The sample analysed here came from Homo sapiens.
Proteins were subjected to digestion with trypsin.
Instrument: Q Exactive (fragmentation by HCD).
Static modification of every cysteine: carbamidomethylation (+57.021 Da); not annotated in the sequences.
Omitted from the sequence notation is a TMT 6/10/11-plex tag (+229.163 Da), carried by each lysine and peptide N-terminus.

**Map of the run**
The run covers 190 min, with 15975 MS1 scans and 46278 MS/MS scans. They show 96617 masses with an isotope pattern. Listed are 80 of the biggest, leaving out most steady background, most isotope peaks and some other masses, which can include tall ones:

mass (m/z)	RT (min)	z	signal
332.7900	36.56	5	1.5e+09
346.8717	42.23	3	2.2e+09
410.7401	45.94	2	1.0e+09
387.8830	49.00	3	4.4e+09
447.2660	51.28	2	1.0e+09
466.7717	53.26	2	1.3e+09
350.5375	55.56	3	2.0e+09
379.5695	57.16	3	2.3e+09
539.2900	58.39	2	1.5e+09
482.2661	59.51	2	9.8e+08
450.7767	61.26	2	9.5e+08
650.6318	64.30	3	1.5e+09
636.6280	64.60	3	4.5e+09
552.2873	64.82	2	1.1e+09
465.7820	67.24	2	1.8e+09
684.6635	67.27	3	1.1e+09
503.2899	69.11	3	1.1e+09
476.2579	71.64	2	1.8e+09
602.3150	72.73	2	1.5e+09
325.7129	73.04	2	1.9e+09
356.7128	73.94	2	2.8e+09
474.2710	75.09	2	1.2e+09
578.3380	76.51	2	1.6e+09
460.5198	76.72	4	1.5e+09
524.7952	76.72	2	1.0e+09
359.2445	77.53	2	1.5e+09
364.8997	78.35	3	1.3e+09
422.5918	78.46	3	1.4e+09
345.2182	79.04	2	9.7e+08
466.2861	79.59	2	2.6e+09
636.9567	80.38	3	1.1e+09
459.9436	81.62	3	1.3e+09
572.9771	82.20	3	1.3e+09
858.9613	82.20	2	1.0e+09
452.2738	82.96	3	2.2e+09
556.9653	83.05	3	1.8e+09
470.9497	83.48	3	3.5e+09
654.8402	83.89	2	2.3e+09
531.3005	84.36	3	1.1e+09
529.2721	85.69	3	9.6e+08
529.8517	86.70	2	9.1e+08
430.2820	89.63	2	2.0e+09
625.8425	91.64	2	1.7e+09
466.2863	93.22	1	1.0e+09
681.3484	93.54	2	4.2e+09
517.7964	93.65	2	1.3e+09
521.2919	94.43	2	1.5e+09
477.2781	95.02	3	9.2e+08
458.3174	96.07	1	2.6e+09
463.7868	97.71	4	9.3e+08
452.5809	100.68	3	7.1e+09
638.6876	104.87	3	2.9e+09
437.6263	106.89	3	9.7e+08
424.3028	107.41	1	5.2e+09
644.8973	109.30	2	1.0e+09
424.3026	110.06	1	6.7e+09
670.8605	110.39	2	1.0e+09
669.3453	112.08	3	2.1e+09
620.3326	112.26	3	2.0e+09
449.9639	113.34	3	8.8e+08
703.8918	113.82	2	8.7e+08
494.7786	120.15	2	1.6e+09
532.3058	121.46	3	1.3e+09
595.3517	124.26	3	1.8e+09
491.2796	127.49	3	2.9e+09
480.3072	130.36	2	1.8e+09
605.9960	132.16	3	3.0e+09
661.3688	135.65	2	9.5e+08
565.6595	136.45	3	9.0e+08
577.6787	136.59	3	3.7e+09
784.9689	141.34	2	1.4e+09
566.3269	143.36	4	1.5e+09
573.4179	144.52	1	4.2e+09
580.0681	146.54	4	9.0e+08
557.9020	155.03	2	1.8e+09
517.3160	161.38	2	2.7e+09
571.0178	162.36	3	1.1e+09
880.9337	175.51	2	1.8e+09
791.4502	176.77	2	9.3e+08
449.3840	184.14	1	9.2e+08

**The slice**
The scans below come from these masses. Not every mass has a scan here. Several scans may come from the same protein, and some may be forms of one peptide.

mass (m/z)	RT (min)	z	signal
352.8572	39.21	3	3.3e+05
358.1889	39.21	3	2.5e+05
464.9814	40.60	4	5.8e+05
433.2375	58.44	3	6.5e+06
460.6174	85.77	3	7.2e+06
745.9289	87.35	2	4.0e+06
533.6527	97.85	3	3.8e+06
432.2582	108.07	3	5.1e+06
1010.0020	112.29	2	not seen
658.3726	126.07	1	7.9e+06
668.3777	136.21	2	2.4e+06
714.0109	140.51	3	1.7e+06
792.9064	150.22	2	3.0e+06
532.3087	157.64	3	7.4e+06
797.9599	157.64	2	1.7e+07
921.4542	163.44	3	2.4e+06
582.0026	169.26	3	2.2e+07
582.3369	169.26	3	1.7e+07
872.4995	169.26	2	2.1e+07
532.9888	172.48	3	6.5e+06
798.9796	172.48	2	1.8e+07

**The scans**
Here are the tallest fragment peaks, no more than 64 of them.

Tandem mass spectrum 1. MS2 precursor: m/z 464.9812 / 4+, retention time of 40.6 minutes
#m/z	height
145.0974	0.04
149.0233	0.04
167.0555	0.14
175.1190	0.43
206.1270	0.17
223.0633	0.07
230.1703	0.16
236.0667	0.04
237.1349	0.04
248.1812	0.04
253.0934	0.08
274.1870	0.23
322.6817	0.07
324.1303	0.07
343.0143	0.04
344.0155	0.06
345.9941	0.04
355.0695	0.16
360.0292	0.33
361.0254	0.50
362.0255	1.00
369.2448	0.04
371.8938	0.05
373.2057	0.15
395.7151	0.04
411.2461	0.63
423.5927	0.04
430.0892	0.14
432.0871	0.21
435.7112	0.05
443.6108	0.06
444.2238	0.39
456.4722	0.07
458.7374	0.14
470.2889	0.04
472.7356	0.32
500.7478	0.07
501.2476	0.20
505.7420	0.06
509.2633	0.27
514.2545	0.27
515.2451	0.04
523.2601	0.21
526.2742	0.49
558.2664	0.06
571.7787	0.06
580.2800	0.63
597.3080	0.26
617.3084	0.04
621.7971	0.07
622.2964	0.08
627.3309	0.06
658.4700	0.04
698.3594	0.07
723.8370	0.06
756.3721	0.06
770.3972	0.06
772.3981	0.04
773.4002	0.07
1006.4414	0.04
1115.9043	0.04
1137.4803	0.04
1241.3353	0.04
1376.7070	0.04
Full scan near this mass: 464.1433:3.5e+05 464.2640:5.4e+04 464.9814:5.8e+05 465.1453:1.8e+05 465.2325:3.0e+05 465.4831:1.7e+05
Possible peptides:
* REEENGTNTADHVR 0.99
Peak assignments:
175.1190	y1+
274.1870	y2+
411.2461	y3+
206.1270	y3++
526.2742	y4+
597.3080	y5+
698.3594	y6+
322.6817	b3++
773.4002	b4+
444.2238	b5++
472.7356	b6++
523.2601	b7++
580.2800	b8++
723.8370	b11++
627.3309	b3-NH3+
756.3721	b4-NH3+
435.7112	b5-NH3++
514.2545	b7-H2O++
621.7971	b9-H2O++
622.2964	b9-NH3++
237.1349	HV internal
253.0934	DH internal
324.1303	ADH internal
230.1703	whole tag

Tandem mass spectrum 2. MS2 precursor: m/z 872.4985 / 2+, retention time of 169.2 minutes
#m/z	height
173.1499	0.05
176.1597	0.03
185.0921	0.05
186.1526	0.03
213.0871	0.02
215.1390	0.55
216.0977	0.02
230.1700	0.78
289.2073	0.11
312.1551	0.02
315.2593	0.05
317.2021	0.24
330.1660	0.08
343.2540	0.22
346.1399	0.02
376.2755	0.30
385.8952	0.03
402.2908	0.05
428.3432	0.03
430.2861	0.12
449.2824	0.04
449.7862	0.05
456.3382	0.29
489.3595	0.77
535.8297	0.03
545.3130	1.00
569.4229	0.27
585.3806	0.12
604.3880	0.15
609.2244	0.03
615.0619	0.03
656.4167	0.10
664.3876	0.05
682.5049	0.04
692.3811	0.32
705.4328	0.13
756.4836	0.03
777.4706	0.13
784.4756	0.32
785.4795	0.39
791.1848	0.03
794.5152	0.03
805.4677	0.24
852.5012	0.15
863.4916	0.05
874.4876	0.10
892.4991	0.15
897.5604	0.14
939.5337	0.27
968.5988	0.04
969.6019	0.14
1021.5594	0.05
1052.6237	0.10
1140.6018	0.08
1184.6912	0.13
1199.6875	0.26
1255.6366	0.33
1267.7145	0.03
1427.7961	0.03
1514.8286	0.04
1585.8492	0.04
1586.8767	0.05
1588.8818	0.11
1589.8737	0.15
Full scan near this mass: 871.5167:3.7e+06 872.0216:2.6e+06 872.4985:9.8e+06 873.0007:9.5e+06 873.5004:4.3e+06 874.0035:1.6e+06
Possible peptides:
* SLDFLSFTDLK 0.99
Peak assignments:
376.2755	y1+
489.3595	y2+
604.3880	y3+
705.4328	y4+
852.5012	y5+
939.5337	y6+
1052.6237	y7+
1199.6875	y8+
1427.7961	y10+
317.2021	b1+
430.2861	b2+
545.3130	b3+
692.3811	b4+
805.4677	b5+
892.4991	b6+
1255.6366	b9+
874.4876	b6-H2O+
1021.5594	b7-H2O+
289.2073	a1+
402.2908	a2+
664.3876	a4+
777.4706	a5+
863.4916	precursor-H2O++
312.1551	TDL-H2O internal
330.1660	TDL internal
230.1700	whole tag

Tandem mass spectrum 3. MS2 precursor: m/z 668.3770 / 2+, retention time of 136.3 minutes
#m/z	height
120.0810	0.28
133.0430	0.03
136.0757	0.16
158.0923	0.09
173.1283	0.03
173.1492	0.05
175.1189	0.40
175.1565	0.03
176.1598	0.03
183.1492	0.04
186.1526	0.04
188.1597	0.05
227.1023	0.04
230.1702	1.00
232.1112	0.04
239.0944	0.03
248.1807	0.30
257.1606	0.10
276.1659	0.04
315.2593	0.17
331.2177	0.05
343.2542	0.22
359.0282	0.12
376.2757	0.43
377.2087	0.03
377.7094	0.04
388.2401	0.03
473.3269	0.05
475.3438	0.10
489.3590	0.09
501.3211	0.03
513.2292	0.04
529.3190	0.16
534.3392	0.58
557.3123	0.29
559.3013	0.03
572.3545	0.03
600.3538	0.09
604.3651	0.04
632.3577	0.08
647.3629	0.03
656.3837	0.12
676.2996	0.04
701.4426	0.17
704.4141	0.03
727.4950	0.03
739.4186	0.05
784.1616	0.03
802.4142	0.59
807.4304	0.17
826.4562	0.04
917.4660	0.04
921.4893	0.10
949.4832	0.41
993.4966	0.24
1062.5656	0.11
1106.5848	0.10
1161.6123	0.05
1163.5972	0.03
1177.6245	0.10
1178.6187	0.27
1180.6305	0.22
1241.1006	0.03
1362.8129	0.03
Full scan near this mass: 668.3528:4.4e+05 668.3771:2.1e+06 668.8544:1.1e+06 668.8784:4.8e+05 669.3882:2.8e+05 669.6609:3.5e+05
Possible peptides:
* LGEASDFIVR 0.99
Peak assignments:
175.1189	y1+
534.3392	y4+
807.4304	y7+
993.4966	y9+
343.2542	b1+
529.3190	b3+
600.3538	b4+
802.4142	b6+
949.4832	b7+
1062.5656	b8+
158.0923	y1-NH3+
257.1606	y2-NH3+
315.2593	a1+
501.3211	a3+
921.4893	a7+
120.0810	Imm-F
230.1702	whole tag

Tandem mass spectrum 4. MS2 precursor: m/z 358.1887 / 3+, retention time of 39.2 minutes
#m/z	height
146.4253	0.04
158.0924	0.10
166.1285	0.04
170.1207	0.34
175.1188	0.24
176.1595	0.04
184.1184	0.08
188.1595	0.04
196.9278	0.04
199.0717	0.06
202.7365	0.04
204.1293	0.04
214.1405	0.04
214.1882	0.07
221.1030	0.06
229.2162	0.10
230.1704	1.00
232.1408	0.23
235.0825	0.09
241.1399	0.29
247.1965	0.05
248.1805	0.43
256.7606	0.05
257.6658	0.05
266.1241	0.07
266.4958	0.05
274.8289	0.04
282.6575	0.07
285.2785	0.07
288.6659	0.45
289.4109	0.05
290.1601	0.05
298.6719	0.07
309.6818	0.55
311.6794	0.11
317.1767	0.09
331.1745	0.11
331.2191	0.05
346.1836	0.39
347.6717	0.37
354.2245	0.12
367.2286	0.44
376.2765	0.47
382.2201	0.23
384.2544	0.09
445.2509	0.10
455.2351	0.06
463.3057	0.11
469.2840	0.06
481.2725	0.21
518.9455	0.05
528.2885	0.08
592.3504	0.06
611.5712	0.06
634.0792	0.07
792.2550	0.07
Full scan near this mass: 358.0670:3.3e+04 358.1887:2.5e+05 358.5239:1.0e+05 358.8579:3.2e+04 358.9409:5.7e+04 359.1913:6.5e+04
Possible peptides:
* HNM[+15.9949]VNGR 0.99
Peak assignments:
175.1188	y1+
232.1408	y2+
346.1836	y3+
445.2509	y4+
367.2286	b1+
184.1184	b1++
481.2725	b2+
241.1399	b2++
158.0924	y1-NH3+
528.2885	y5-CH4SO+
230.1704	whole tag

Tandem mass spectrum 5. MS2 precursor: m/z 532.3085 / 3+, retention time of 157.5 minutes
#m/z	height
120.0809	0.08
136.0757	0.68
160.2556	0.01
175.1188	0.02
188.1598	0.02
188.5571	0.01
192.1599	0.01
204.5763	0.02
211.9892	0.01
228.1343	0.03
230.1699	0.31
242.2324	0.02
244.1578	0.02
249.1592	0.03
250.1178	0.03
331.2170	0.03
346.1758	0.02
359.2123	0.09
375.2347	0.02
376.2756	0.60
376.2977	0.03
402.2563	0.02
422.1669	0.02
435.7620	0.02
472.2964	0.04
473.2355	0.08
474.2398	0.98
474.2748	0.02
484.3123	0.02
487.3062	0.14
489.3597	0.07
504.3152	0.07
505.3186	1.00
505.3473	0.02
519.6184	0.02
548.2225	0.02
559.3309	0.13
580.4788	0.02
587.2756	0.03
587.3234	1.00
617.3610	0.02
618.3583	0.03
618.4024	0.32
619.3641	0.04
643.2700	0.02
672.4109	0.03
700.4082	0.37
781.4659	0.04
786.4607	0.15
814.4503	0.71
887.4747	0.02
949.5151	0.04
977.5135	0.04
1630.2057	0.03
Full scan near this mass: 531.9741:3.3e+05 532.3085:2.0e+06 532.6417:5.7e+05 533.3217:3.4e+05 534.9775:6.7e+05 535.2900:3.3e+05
Possible peptides:
* EDILNYLEK 0.99
Peak assignments:
376.2756	y1+
505.3186	y2+
618.4024	y3+
781.4659	y4+
359.2123	b1+
474.2398	b2+
587.3234	b3+
700.4082	b4+
814.4503	b5+
977.5135	b6+
487.3062	y2-H2O+
244.1578	y2-H2O++
331.2170	a1+
559.3309	a3+
672.4109	a4+
786.4607	a5+
949.5151	a6+
228.1343	LN internal
136.0757	Imm-Y
230.1699	whole tag

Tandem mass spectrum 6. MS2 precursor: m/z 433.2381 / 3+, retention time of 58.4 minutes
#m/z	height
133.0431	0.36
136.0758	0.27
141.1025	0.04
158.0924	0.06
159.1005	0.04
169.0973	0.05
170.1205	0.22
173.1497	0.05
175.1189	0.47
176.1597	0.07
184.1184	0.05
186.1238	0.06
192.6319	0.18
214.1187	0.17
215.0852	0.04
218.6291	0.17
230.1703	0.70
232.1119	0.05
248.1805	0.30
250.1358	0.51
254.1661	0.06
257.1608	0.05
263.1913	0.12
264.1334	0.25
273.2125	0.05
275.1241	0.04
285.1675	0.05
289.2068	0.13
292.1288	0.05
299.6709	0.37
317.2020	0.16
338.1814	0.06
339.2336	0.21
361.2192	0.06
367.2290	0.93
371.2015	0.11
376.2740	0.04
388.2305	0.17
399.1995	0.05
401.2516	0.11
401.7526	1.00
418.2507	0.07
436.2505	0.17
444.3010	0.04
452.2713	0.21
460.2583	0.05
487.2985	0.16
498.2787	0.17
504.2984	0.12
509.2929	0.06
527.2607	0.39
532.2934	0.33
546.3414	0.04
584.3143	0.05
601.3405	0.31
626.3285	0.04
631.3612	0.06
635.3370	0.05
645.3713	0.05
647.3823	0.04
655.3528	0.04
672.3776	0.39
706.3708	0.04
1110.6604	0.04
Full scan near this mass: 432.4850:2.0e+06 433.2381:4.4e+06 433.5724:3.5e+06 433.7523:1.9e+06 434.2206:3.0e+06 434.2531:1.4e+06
Possible peptides:
* HCVANVNVR 0.99
Peak assignments:
175.1189	y1+
388.2305	y3+
487.2985	y4+
601.3405	y5+
672.3776	y6+
367.2290	b1+
184.1184	b1++
527.2607	b2+
264.1334	b2++
626.3285	b3+
158.0924	y1-NH3+
257.1608	y2-NH3+
371.2015	y3-NH3+
584.3143	y5-NH3+
655.3528	y6-NH3+
339.2336	a1+
399.1995	ANVN internal
133.0431	Imm-C(cam)
230.1703	whole tag

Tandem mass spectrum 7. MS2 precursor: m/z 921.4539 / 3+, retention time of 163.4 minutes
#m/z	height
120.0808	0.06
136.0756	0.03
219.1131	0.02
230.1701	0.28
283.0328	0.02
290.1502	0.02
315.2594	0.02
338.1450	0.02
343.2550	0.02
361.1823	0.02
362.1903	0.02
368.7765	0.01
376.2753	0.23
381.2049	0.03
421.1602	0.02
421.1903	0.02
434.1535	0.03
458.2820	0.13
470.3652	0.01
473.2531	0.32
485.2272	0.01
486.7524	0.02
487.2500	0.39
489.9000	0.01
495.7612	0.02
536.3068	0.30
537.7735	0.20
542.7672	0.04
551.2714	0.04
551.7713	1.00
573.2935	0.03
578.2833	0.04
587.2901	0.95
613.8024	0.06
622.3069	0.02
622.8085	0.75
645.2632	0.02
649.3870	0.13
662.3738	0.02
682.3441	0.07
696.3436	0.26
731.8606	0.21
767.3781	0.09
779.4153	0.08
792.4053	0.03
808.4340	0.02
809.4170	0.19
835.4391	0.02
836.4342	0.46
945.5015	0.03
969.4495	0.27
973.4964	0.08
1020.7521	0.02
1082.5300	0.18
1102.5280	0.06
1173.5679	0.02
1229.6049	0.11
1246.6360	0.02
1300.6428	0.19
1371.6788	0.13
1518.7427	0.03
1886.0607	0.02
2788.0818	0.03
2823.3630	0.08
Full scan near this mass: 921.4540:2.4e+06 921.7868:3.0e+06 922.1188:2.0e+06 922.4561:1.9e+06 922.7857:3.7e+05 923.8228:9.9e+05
Possible peptides:
* IDYGTGHEAAFAAFLCCLCK 0.99
Peak assignments:
376.2753	y1+
536.3068	y2+
649.3870	y3+
809.4170	y4+
969.4495	y5+
485.2272	y5++
1082.5300	y6+
1229.6049	y7+
1300.6428	y8+
1371.6788	y9+
1518.7427	y10+
343.2550	b1+
458.2820	b2+
779.4153	b5+
836.4342	b6+
973.4964	b7+
487.2500	b7++
1102.5280	b8+
551.7713	b8++
1173.5679	b9+
587.2901	b9++
622.8085	b10++
696.3436	b11++
731.8606	b12++
767.3781	b13++
542.7672	b8-H2O++
578.2833	b9-H2O++
613.8024	b10-H2O++
315.2594	a1+
808.4340	a6+
945.5015	a7+
219.1131	AF internal
290.1502	AAF internal
338.1450	HEA internal
421.1903	FLC internal
434.1535	LCC internal
120.0808	Imm-F
136.0756	Imm-Y
230.1701	whole tag

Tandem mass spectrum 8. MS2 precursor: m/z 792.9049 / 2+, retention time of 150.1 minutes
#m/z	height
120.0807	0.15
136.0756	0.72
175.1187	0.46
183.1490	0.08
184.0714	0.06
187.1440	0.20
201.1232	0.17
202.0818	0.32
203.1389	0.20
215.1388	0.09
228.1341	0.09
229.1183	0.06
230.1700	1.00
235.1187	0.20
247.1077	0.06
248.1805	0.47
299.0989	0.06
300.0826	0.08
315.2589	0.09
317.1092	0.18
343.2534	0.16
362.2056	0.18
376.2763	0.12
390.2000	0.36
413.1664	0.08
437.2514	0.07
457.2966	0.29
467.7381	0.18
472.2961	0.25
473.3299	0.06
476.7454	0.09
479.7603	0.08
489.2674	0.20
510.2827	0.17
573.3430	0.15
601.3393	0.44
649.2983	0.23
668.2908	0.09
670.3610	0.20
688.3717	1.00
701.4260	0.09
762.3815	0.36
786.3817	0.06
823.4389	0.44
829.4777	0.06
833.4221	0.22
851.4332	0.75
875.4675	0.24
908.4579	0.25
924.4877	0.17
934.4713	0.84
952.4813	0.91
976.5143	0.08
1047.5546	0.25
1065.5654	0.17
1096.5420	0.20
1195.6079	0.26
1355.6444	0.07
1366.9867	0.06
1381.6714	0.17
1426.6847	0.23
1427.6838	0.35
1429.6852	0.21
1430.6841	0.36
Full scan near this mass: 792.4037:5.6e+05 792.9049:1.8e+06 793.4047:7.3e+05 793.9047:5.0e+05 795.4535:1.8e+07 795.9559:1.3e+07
Possible peptides:
* CVCLLTAFSER 0.99
Peak assignments:
175.1187	y1+
1096.5420	y9+
1195.6079	y10+
390.2000	b1+
489.2674	b2+
649.2983	b3+
762.3815	b4+
875.4675	b5+
976.5143	b6+
1047.5546	b7+
362.2056	a1+
120.0807	Imm-F
230.1700	whole tag

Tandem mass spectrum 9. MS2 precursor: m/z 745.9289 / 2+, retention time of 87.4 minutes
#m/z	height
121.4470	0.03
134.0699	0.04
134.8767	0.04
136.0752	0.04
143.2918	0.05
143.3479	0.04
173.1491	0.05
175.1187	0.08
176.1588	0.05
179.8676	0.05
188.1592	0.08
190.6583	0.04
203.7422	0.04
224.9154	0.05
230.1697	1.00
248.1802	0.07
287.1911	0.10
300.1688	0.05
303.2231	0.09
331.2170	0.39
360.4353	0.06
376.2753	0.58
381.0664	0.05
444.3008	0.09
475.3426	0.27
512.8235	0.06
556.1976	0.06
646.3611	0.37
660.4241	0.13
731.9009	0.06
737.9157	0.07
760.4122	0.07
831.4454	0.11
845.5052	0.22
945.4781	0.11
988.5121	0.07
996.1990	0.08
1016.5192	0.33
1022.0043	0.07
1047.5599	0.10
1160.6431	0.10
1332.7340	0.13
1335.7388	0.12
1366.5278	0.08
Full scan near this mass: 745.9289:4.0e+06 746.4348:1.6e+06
Possible peptides:
* TISDNANAVK 0.99
Peak assignments:
376.2753	y1+
475.3426	y2+
660.4241	y4+
845.5052	y6+
1047.5599	y8+
1160.6431	y9+
331.2170	b1+
444.3008	b2+
646.3611	b4+
831.4454	b6+
945.4781	b7+
1016.5192	b8+
303.2231	a1+
230.1697	whole tag

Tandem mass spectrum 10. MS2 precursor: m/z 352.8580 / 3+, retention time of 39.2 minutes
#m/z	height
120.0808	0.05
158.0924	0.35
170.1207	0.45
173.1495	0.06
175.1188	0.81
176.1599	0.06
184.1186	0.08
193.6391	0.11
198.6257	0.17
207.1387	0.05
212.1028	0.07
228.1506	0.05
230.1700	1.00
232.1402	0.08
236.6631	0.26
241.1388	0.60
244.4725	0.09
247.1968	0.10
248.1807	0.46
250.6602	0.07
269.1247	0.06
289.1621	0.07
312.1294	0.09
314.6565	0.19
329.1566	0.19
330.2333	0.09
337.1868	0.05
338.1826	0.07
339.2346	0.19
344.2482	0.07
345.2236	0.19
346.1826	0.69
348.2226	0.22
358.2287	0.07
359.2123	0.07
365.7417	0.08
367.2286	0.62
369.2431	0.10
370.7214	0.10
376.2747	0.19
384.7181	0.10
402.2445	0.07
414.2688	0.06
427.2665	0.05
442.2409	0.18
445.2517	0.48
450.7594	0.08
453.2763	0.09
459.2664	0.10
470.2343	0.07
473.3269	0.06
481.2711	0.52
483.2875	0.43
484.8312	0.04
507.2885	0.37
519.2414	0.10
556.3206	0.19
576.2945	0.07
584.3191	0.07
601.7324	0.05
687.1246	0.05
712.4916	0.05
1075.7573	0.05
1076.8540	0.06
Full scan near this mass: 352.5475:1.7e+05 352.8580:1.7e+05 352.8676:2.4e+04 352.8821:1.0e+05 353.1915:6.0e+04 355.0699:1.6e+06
Against scan 4, this peptide measures about 15.99 Da lighter. The peaks in common include that scan's b1+, b1++, b2+, b2++, y1+, y2+, y3+ and y4+.
Possible peptides:
* HNMVNGR 0.99
Peak assignments:
175.1188	y1+
232.1402	y2+
346.1826	y3+
445.2517	y4+
576.2945	y5+
367.2286	b1+
184.1186	b1++
481.2711	b2+
241.1388	b2++
158.0924	y1-NH3+
329.1566	y3-NH3+
339.2346	a1+
453.2763	a2+
584.3191	a3+
230.1700	whole tag

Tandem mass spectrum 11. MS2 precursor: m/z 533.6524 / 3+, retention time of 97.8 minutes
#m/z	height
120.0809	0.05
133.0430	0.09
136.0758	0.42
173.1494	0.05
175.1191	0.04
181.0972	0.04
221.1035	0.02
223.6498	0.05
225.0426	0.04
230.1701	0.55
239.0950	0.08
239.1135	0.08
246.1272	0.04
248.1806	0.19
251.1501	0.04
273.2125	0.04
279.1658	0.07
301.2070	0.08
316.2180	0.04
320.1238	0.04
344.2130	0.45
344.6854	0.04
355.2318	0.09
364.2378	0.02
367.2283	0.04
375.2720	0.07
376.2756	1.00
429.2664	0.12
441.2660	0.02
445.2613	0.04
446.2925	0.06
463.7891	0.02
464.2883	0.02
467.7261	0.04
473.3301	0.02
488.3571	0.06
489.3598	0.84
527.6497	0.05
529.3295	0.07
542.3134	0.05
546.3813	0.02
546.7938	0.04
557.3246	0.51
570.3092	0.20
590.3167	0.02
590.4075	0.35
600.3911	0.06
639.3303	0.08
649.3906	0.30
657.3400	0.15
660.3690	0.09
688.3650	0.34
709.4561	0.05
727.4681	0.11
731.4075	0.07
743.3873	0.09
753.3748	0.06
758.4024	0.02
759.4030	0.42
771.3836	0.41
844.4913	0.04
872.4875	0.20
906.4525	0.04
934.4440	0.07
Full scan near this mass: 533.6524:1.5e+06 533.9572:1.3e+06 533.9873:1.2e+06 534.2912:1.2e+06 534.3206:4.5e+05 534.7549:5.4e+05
Possible peptides:
* AQQMALHTLK 0.99
Peak assignments:
376.2756	y1+
489.3598	y2+
590.4075	y3+
727.4681	y4+
364.2378	y4++
301.2070	b1+
429.2664	b2+
557.3246	b3+
688.3650	b4+
759.4030	b5+
872.4875	b6+
709.4561	y4-H2O+
355.2318	y4-H2O++
546.7938	b8-H2O++
273.2125	a1+
529.3295	a3+
660.3690	a4+
731.4075	a5+
844.4913	a6+
527.6497	precursor-H2O+++
221.1035	HT-H2O internal
239.1135	HT internal
251.1501	LH internal
230.1701	whole tag

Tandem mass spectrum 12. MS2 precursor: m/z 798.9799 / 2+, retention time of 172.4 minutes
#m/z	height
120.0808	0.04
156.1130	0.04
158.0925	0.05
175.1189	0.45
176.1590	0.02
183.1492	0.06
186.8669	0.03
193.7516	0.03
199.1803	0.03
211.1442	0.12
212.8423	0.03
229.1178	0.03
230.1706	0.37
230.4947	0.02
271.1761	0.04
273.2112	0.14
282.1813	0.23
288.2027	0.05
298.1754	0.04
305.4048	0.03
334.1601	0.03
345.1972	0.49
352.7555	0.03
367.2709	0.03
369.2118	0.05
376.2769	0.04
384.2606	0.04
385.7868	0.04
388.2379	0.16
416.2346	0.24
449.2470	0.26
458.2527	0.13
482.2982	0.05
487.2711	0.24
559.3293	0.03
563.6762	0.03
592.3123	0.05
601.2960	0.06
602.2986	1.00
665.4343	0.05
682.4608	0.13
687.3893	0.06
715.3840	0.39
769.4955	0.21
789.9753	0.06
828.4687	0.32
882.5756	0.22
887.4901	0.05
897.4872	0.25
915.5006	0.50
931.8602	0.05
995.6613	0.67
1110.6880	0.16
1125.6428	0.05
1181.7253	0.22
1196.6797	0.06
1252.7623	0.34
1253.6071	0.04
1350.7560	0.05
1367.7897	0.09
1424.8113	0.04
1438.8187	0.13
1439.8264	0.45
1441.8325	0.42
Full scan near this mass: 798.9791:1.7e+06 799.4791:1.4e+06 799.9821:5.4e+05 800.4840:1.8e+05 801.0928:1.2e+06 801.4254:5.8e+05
Possible peptides:
* DAADLLSPLALLR 0.99
Peak assignments:
175.1189	y1+
288.2027	y2+
682.4608	y6+
769.4955	y7+
882.5756	y8+
995.6613	y9+
1110.6880	y10+
1181.7253	y11+
1252.7623	y12+
345.1972	b1+
416.2346	b2+
487.2711	b3+
602.2986	b4+
715.3840	b5+
828.4687	b6+
915.5006	b7+
1125.6428	b9+
1196.6797	b10+
158.0925	y1-NH3+
271.1761	y2-NH3+
384.2606	y3-NH3+
665.4343	y6-NH3+
897.4872	b7-H2O+
388.2379	a2+
687.3893	a5+
789.9753	precursor-H2O++
183.1492	PL-CO internal
211.1442	PL internal
229.1178	DL internal
282.1813	PLA internal
298.1754	LSP internal
369.2118	SPLA internal
230.1706	whole tag

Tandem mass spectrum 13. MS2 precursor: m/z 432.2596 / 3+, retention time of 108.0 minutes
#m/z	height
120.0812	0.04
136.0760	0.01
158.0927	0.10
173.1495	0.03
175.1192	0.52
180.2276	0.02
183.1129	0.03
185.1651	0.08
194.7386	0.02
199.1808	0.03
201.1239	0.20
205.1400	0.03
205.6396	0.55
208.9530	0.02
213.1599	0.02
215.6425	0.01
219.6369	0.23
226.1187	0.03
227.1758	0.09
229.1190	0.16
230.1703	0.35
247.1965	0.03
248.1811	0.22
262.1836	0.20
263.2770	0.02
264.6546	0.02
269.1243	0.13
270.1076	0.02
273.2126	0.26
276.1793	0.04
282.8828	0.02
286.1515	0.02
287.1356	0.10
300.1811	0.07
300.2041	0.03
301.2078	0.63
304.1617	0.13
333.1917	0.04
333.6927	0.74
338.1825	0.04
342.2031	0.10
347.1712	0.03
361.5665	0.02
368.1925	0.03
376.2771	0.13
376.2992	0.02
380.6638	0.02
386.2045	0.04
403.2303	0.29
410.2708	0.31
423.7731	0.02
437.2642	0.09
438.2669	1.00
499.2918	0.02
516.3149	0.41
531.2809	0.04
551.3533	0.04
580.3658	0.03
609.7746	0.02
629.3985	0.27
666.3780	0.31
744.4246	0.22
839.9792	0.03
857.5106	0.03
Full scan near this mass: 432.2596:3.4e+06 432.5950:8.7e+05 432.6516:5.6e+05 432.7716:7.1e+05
Possible peptides:
* AHLDILVER 0.99
Peak assignments:
175.1192	y1+
304.1617	y2+
403.2303	y3+
516.3149	y4+
629.3985	y5+
744.4246	y6+
857.5106	y7+
301.2078	b1+
438.2669	b2+
219.6369	b2++
551.3533	b3+
276.1793	b3++
666.3780	b4+
333.6927	b4++
158.0927	y1-NH3+
286.1515	y2-H2O+
287.1356	y2-NH3+
386.2045	y3-NH3+
499.2918	y4-NH3+
273.2126	a1+
410.2708	a2+
185.1651	LV-CO internal
199.1808	IL-CO internal
201.1239	LD-CO internal
213.1599	LV internal
227.1758	IL internal
229.1190	LD internal
342.2031	LDI internal
230.1703	whole tag

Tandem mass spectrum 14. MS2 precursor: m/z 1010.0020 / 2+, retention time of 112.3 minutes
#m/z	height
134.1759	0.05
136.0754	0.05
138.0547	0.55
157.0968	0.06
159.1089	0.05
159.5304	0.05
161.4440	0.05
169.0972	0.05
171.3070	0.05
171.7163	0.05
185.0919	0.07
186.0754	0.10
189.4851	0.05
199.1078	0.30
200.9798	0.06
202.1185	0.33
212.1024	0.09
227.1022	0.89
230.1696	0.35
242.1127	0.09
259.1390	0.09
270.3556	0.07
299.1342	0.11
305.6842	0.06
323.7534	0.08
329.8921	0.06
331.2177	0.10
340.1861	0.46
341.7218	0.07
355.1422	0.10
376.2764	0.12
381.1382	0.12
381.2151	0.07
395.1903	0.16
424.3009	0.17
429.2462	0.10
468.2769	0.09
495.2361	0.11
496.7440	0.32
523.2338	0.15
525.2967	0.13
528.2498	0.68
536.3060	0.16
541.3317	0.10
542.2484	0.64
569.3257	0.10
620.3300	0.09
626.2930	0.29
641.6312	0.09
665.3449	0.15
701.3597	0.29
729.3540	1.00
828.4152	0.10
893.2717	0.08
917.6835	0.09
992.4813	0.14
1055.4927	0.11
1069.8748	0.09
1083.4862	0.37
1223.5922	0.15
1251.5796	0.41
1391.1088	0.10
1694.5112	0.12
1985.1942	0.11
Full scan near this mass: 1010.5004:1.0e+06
Possible peptides: unknown

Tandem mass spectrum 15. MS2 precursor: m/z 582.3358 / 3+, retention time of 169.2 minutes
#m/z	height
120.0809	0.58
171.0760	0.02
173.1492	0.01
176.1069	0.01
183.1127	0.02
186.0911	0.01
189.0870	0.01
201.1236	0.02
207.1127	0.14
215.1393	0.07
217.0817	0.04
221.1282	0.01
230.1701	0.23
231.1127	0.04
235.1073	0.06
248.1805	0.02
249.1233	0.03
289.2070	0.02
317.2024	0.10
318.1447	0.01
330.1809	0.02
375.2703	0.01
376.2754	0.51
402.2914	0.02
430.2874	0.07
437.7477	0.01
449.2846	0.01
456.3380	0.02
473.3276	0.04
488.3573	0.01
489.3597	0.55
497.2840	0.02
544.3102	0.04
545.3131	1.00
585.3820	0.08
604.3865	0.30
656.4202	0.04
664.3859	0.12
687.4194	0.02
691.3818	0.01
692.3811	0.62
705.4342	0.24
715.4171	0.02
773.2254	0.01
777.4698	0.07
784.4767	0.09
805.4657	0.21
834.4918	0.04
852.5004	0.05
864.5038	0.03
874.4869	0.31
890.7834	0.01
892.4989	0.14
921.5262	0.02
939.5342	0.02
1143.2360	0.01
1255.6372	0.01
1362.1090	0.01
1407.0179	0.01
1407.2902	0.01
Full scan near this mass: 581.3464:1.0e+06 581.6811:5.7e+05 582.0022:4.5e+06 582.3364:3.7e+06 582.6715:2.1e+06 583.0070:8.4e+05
Possible peptides:
* SLDFLSFTDLK at M+1 0.99
Peak assignments:
376.2754	y1+
489.3597	y2+
604.3865	y3+
705.4342	y4+
852.5004	y5+
939.5342	y6+
317.2024	b1+
430.2874	b2+
545.3131	b3+
692.3811	b4+
805.4657	b5+
892.4989	b6+
1255.6372	b9+
687.4194	y4-H2O+
834.4918	y5-H2O+
921.5262	y6-H2O+
874.4869	b6-H2O+
289.2070	a1+
402.2914	a2+
664.3859	a4+
777.4698	a5+
864.5038	a6+
183.1127	LS-H2O internal
189.0870	TD-CO internal
201.1236	LS internal
207.1127	SF-CO internal
217.0817	TD internal
221.1282	FT-CO internal
231.1127	FT-H2O internal
235.1073	SF internal
249.1233	FT internal
120.0809	Imm-F
230.1701	whole tag

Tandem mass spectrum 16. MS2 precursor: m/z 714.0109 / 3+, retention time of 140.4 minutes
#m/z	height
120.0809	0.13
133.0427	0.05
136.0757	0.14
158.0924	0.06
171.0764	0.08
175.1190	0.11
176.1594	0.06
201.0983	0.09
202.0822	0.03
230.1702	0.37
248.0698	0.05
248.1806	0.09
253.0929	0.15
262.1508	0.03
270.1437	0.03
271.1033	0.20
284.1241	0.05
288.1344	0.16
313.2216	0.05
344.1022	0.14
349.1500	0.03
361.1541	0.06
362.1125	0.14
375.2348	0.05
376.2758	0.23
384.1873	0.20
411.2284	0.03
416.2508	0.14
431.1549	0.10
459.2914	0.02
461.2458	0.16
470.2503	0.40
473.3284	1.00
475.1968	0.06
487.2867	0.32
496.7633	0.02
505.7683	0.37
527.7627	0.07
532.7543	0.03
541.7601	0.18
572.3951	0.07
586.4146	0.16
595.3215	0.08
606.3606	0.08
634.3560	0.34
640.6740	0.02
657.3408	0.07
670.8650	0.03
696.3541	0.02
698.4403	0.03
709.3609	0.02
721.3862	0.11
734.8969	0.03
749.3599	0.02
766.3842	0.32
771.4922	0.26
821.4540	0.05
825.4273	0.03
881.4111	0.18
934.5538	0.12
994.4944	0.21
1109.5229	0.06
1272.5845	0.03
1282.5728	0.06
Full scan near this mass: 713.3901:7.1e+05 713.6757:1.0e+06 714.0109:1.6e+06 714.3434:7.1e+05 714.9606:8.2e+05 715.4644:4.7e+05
Possible peptides:
* WAFSM[+15.9949]YDLDGNGYISR 0.90
Peak assignments:
175.1190	y1+
262.1508	y2+
375.2348	y3+
595.3215	y5+
709.3609	y6+
766.3842	y7+
881.4111	y8+
994.4944	y9+
1109.5229	y10+
1272.5845	y11+
416.2508	b1+
487.2867	b2+
634.3560	b3+
721.3862	b4+
158.0924	y1-NH3+
749.3599	y7-NH3+
459.2914	a2+
606.3606	a3+
120.0809	Imm-F
136.0757	Imm-Y
230.1702	whole tag

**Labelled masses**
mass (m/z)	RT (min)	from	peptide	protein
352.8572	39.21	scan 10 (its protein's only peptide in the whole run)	HNMVNGR	QSOX2 (rests on one peptide)
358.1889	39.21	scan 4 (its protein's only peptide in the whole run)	HNM[+15.9949]VNGR	QSOX2 (rests on one peptide)
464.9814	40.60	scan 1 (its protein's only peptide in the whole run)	REEENGTNTADHVR	RALGAPA1 (rests on one peptide)
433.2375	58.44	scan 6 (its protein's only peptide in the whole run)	HCVANVNVR	ELANE (rests on one peptide)
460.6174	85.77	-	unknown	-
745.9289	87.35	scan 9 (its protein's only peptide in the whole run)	TISDNANAVK	EPB41 (rests on one peptide)
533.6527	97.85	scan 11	AQQMALHTLK	SPATA20
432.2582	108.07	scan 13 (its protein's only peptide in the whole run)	AHLDILVER	HLA-DOA (rests on one peptide)
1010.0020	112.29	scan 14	unknown	-
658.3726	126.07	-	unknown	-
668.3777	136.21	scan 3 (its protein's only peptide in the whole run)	LGEASDFIVR	RECK (rests on one peptide)
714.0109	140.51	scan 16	WAFSM[+15.9949]YDLDGNGYISR	HPCAL1 (or a close relative)
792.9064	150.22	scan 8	CVCLLTAFSER	SPATA20
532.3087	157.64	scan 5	EDILNYLEK	DBT
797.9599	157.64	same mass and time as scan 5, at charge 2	EDILNYLEK	DBT
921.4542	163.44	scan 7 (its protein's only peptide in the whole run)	IDYGTGHEAAFAAFLCCLCK	PTPA (rests on one peptide)
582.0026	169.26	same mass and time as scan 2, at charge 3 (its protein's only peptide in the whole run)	SLDFLSFTDLK	NPL (rests on one peptide)
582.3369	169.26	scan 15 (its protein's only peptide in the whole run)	SLDFLSFTDLK at M+1	NPL (rests on one peptide)
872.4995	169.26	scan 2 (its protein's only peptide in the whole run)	SLDFLSFTDLK	NPL (rests on one peptide)
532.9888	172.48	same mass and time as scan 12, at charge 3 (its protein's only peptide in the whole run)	DAADLLSPLALLR	MFSD10 (rests on one peptide)
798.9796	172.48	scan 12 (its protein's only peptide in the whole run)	DAADLLSPLALLR	MFSD10 (rests on one peptide)

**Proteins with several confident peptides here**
- Scans 8 and 11: 2 peptides of Spermatogenesis-associated protein 20 (SPATA20, Q8TB22). These scans cover residues 293-302 and 669-679 of its 786 residues.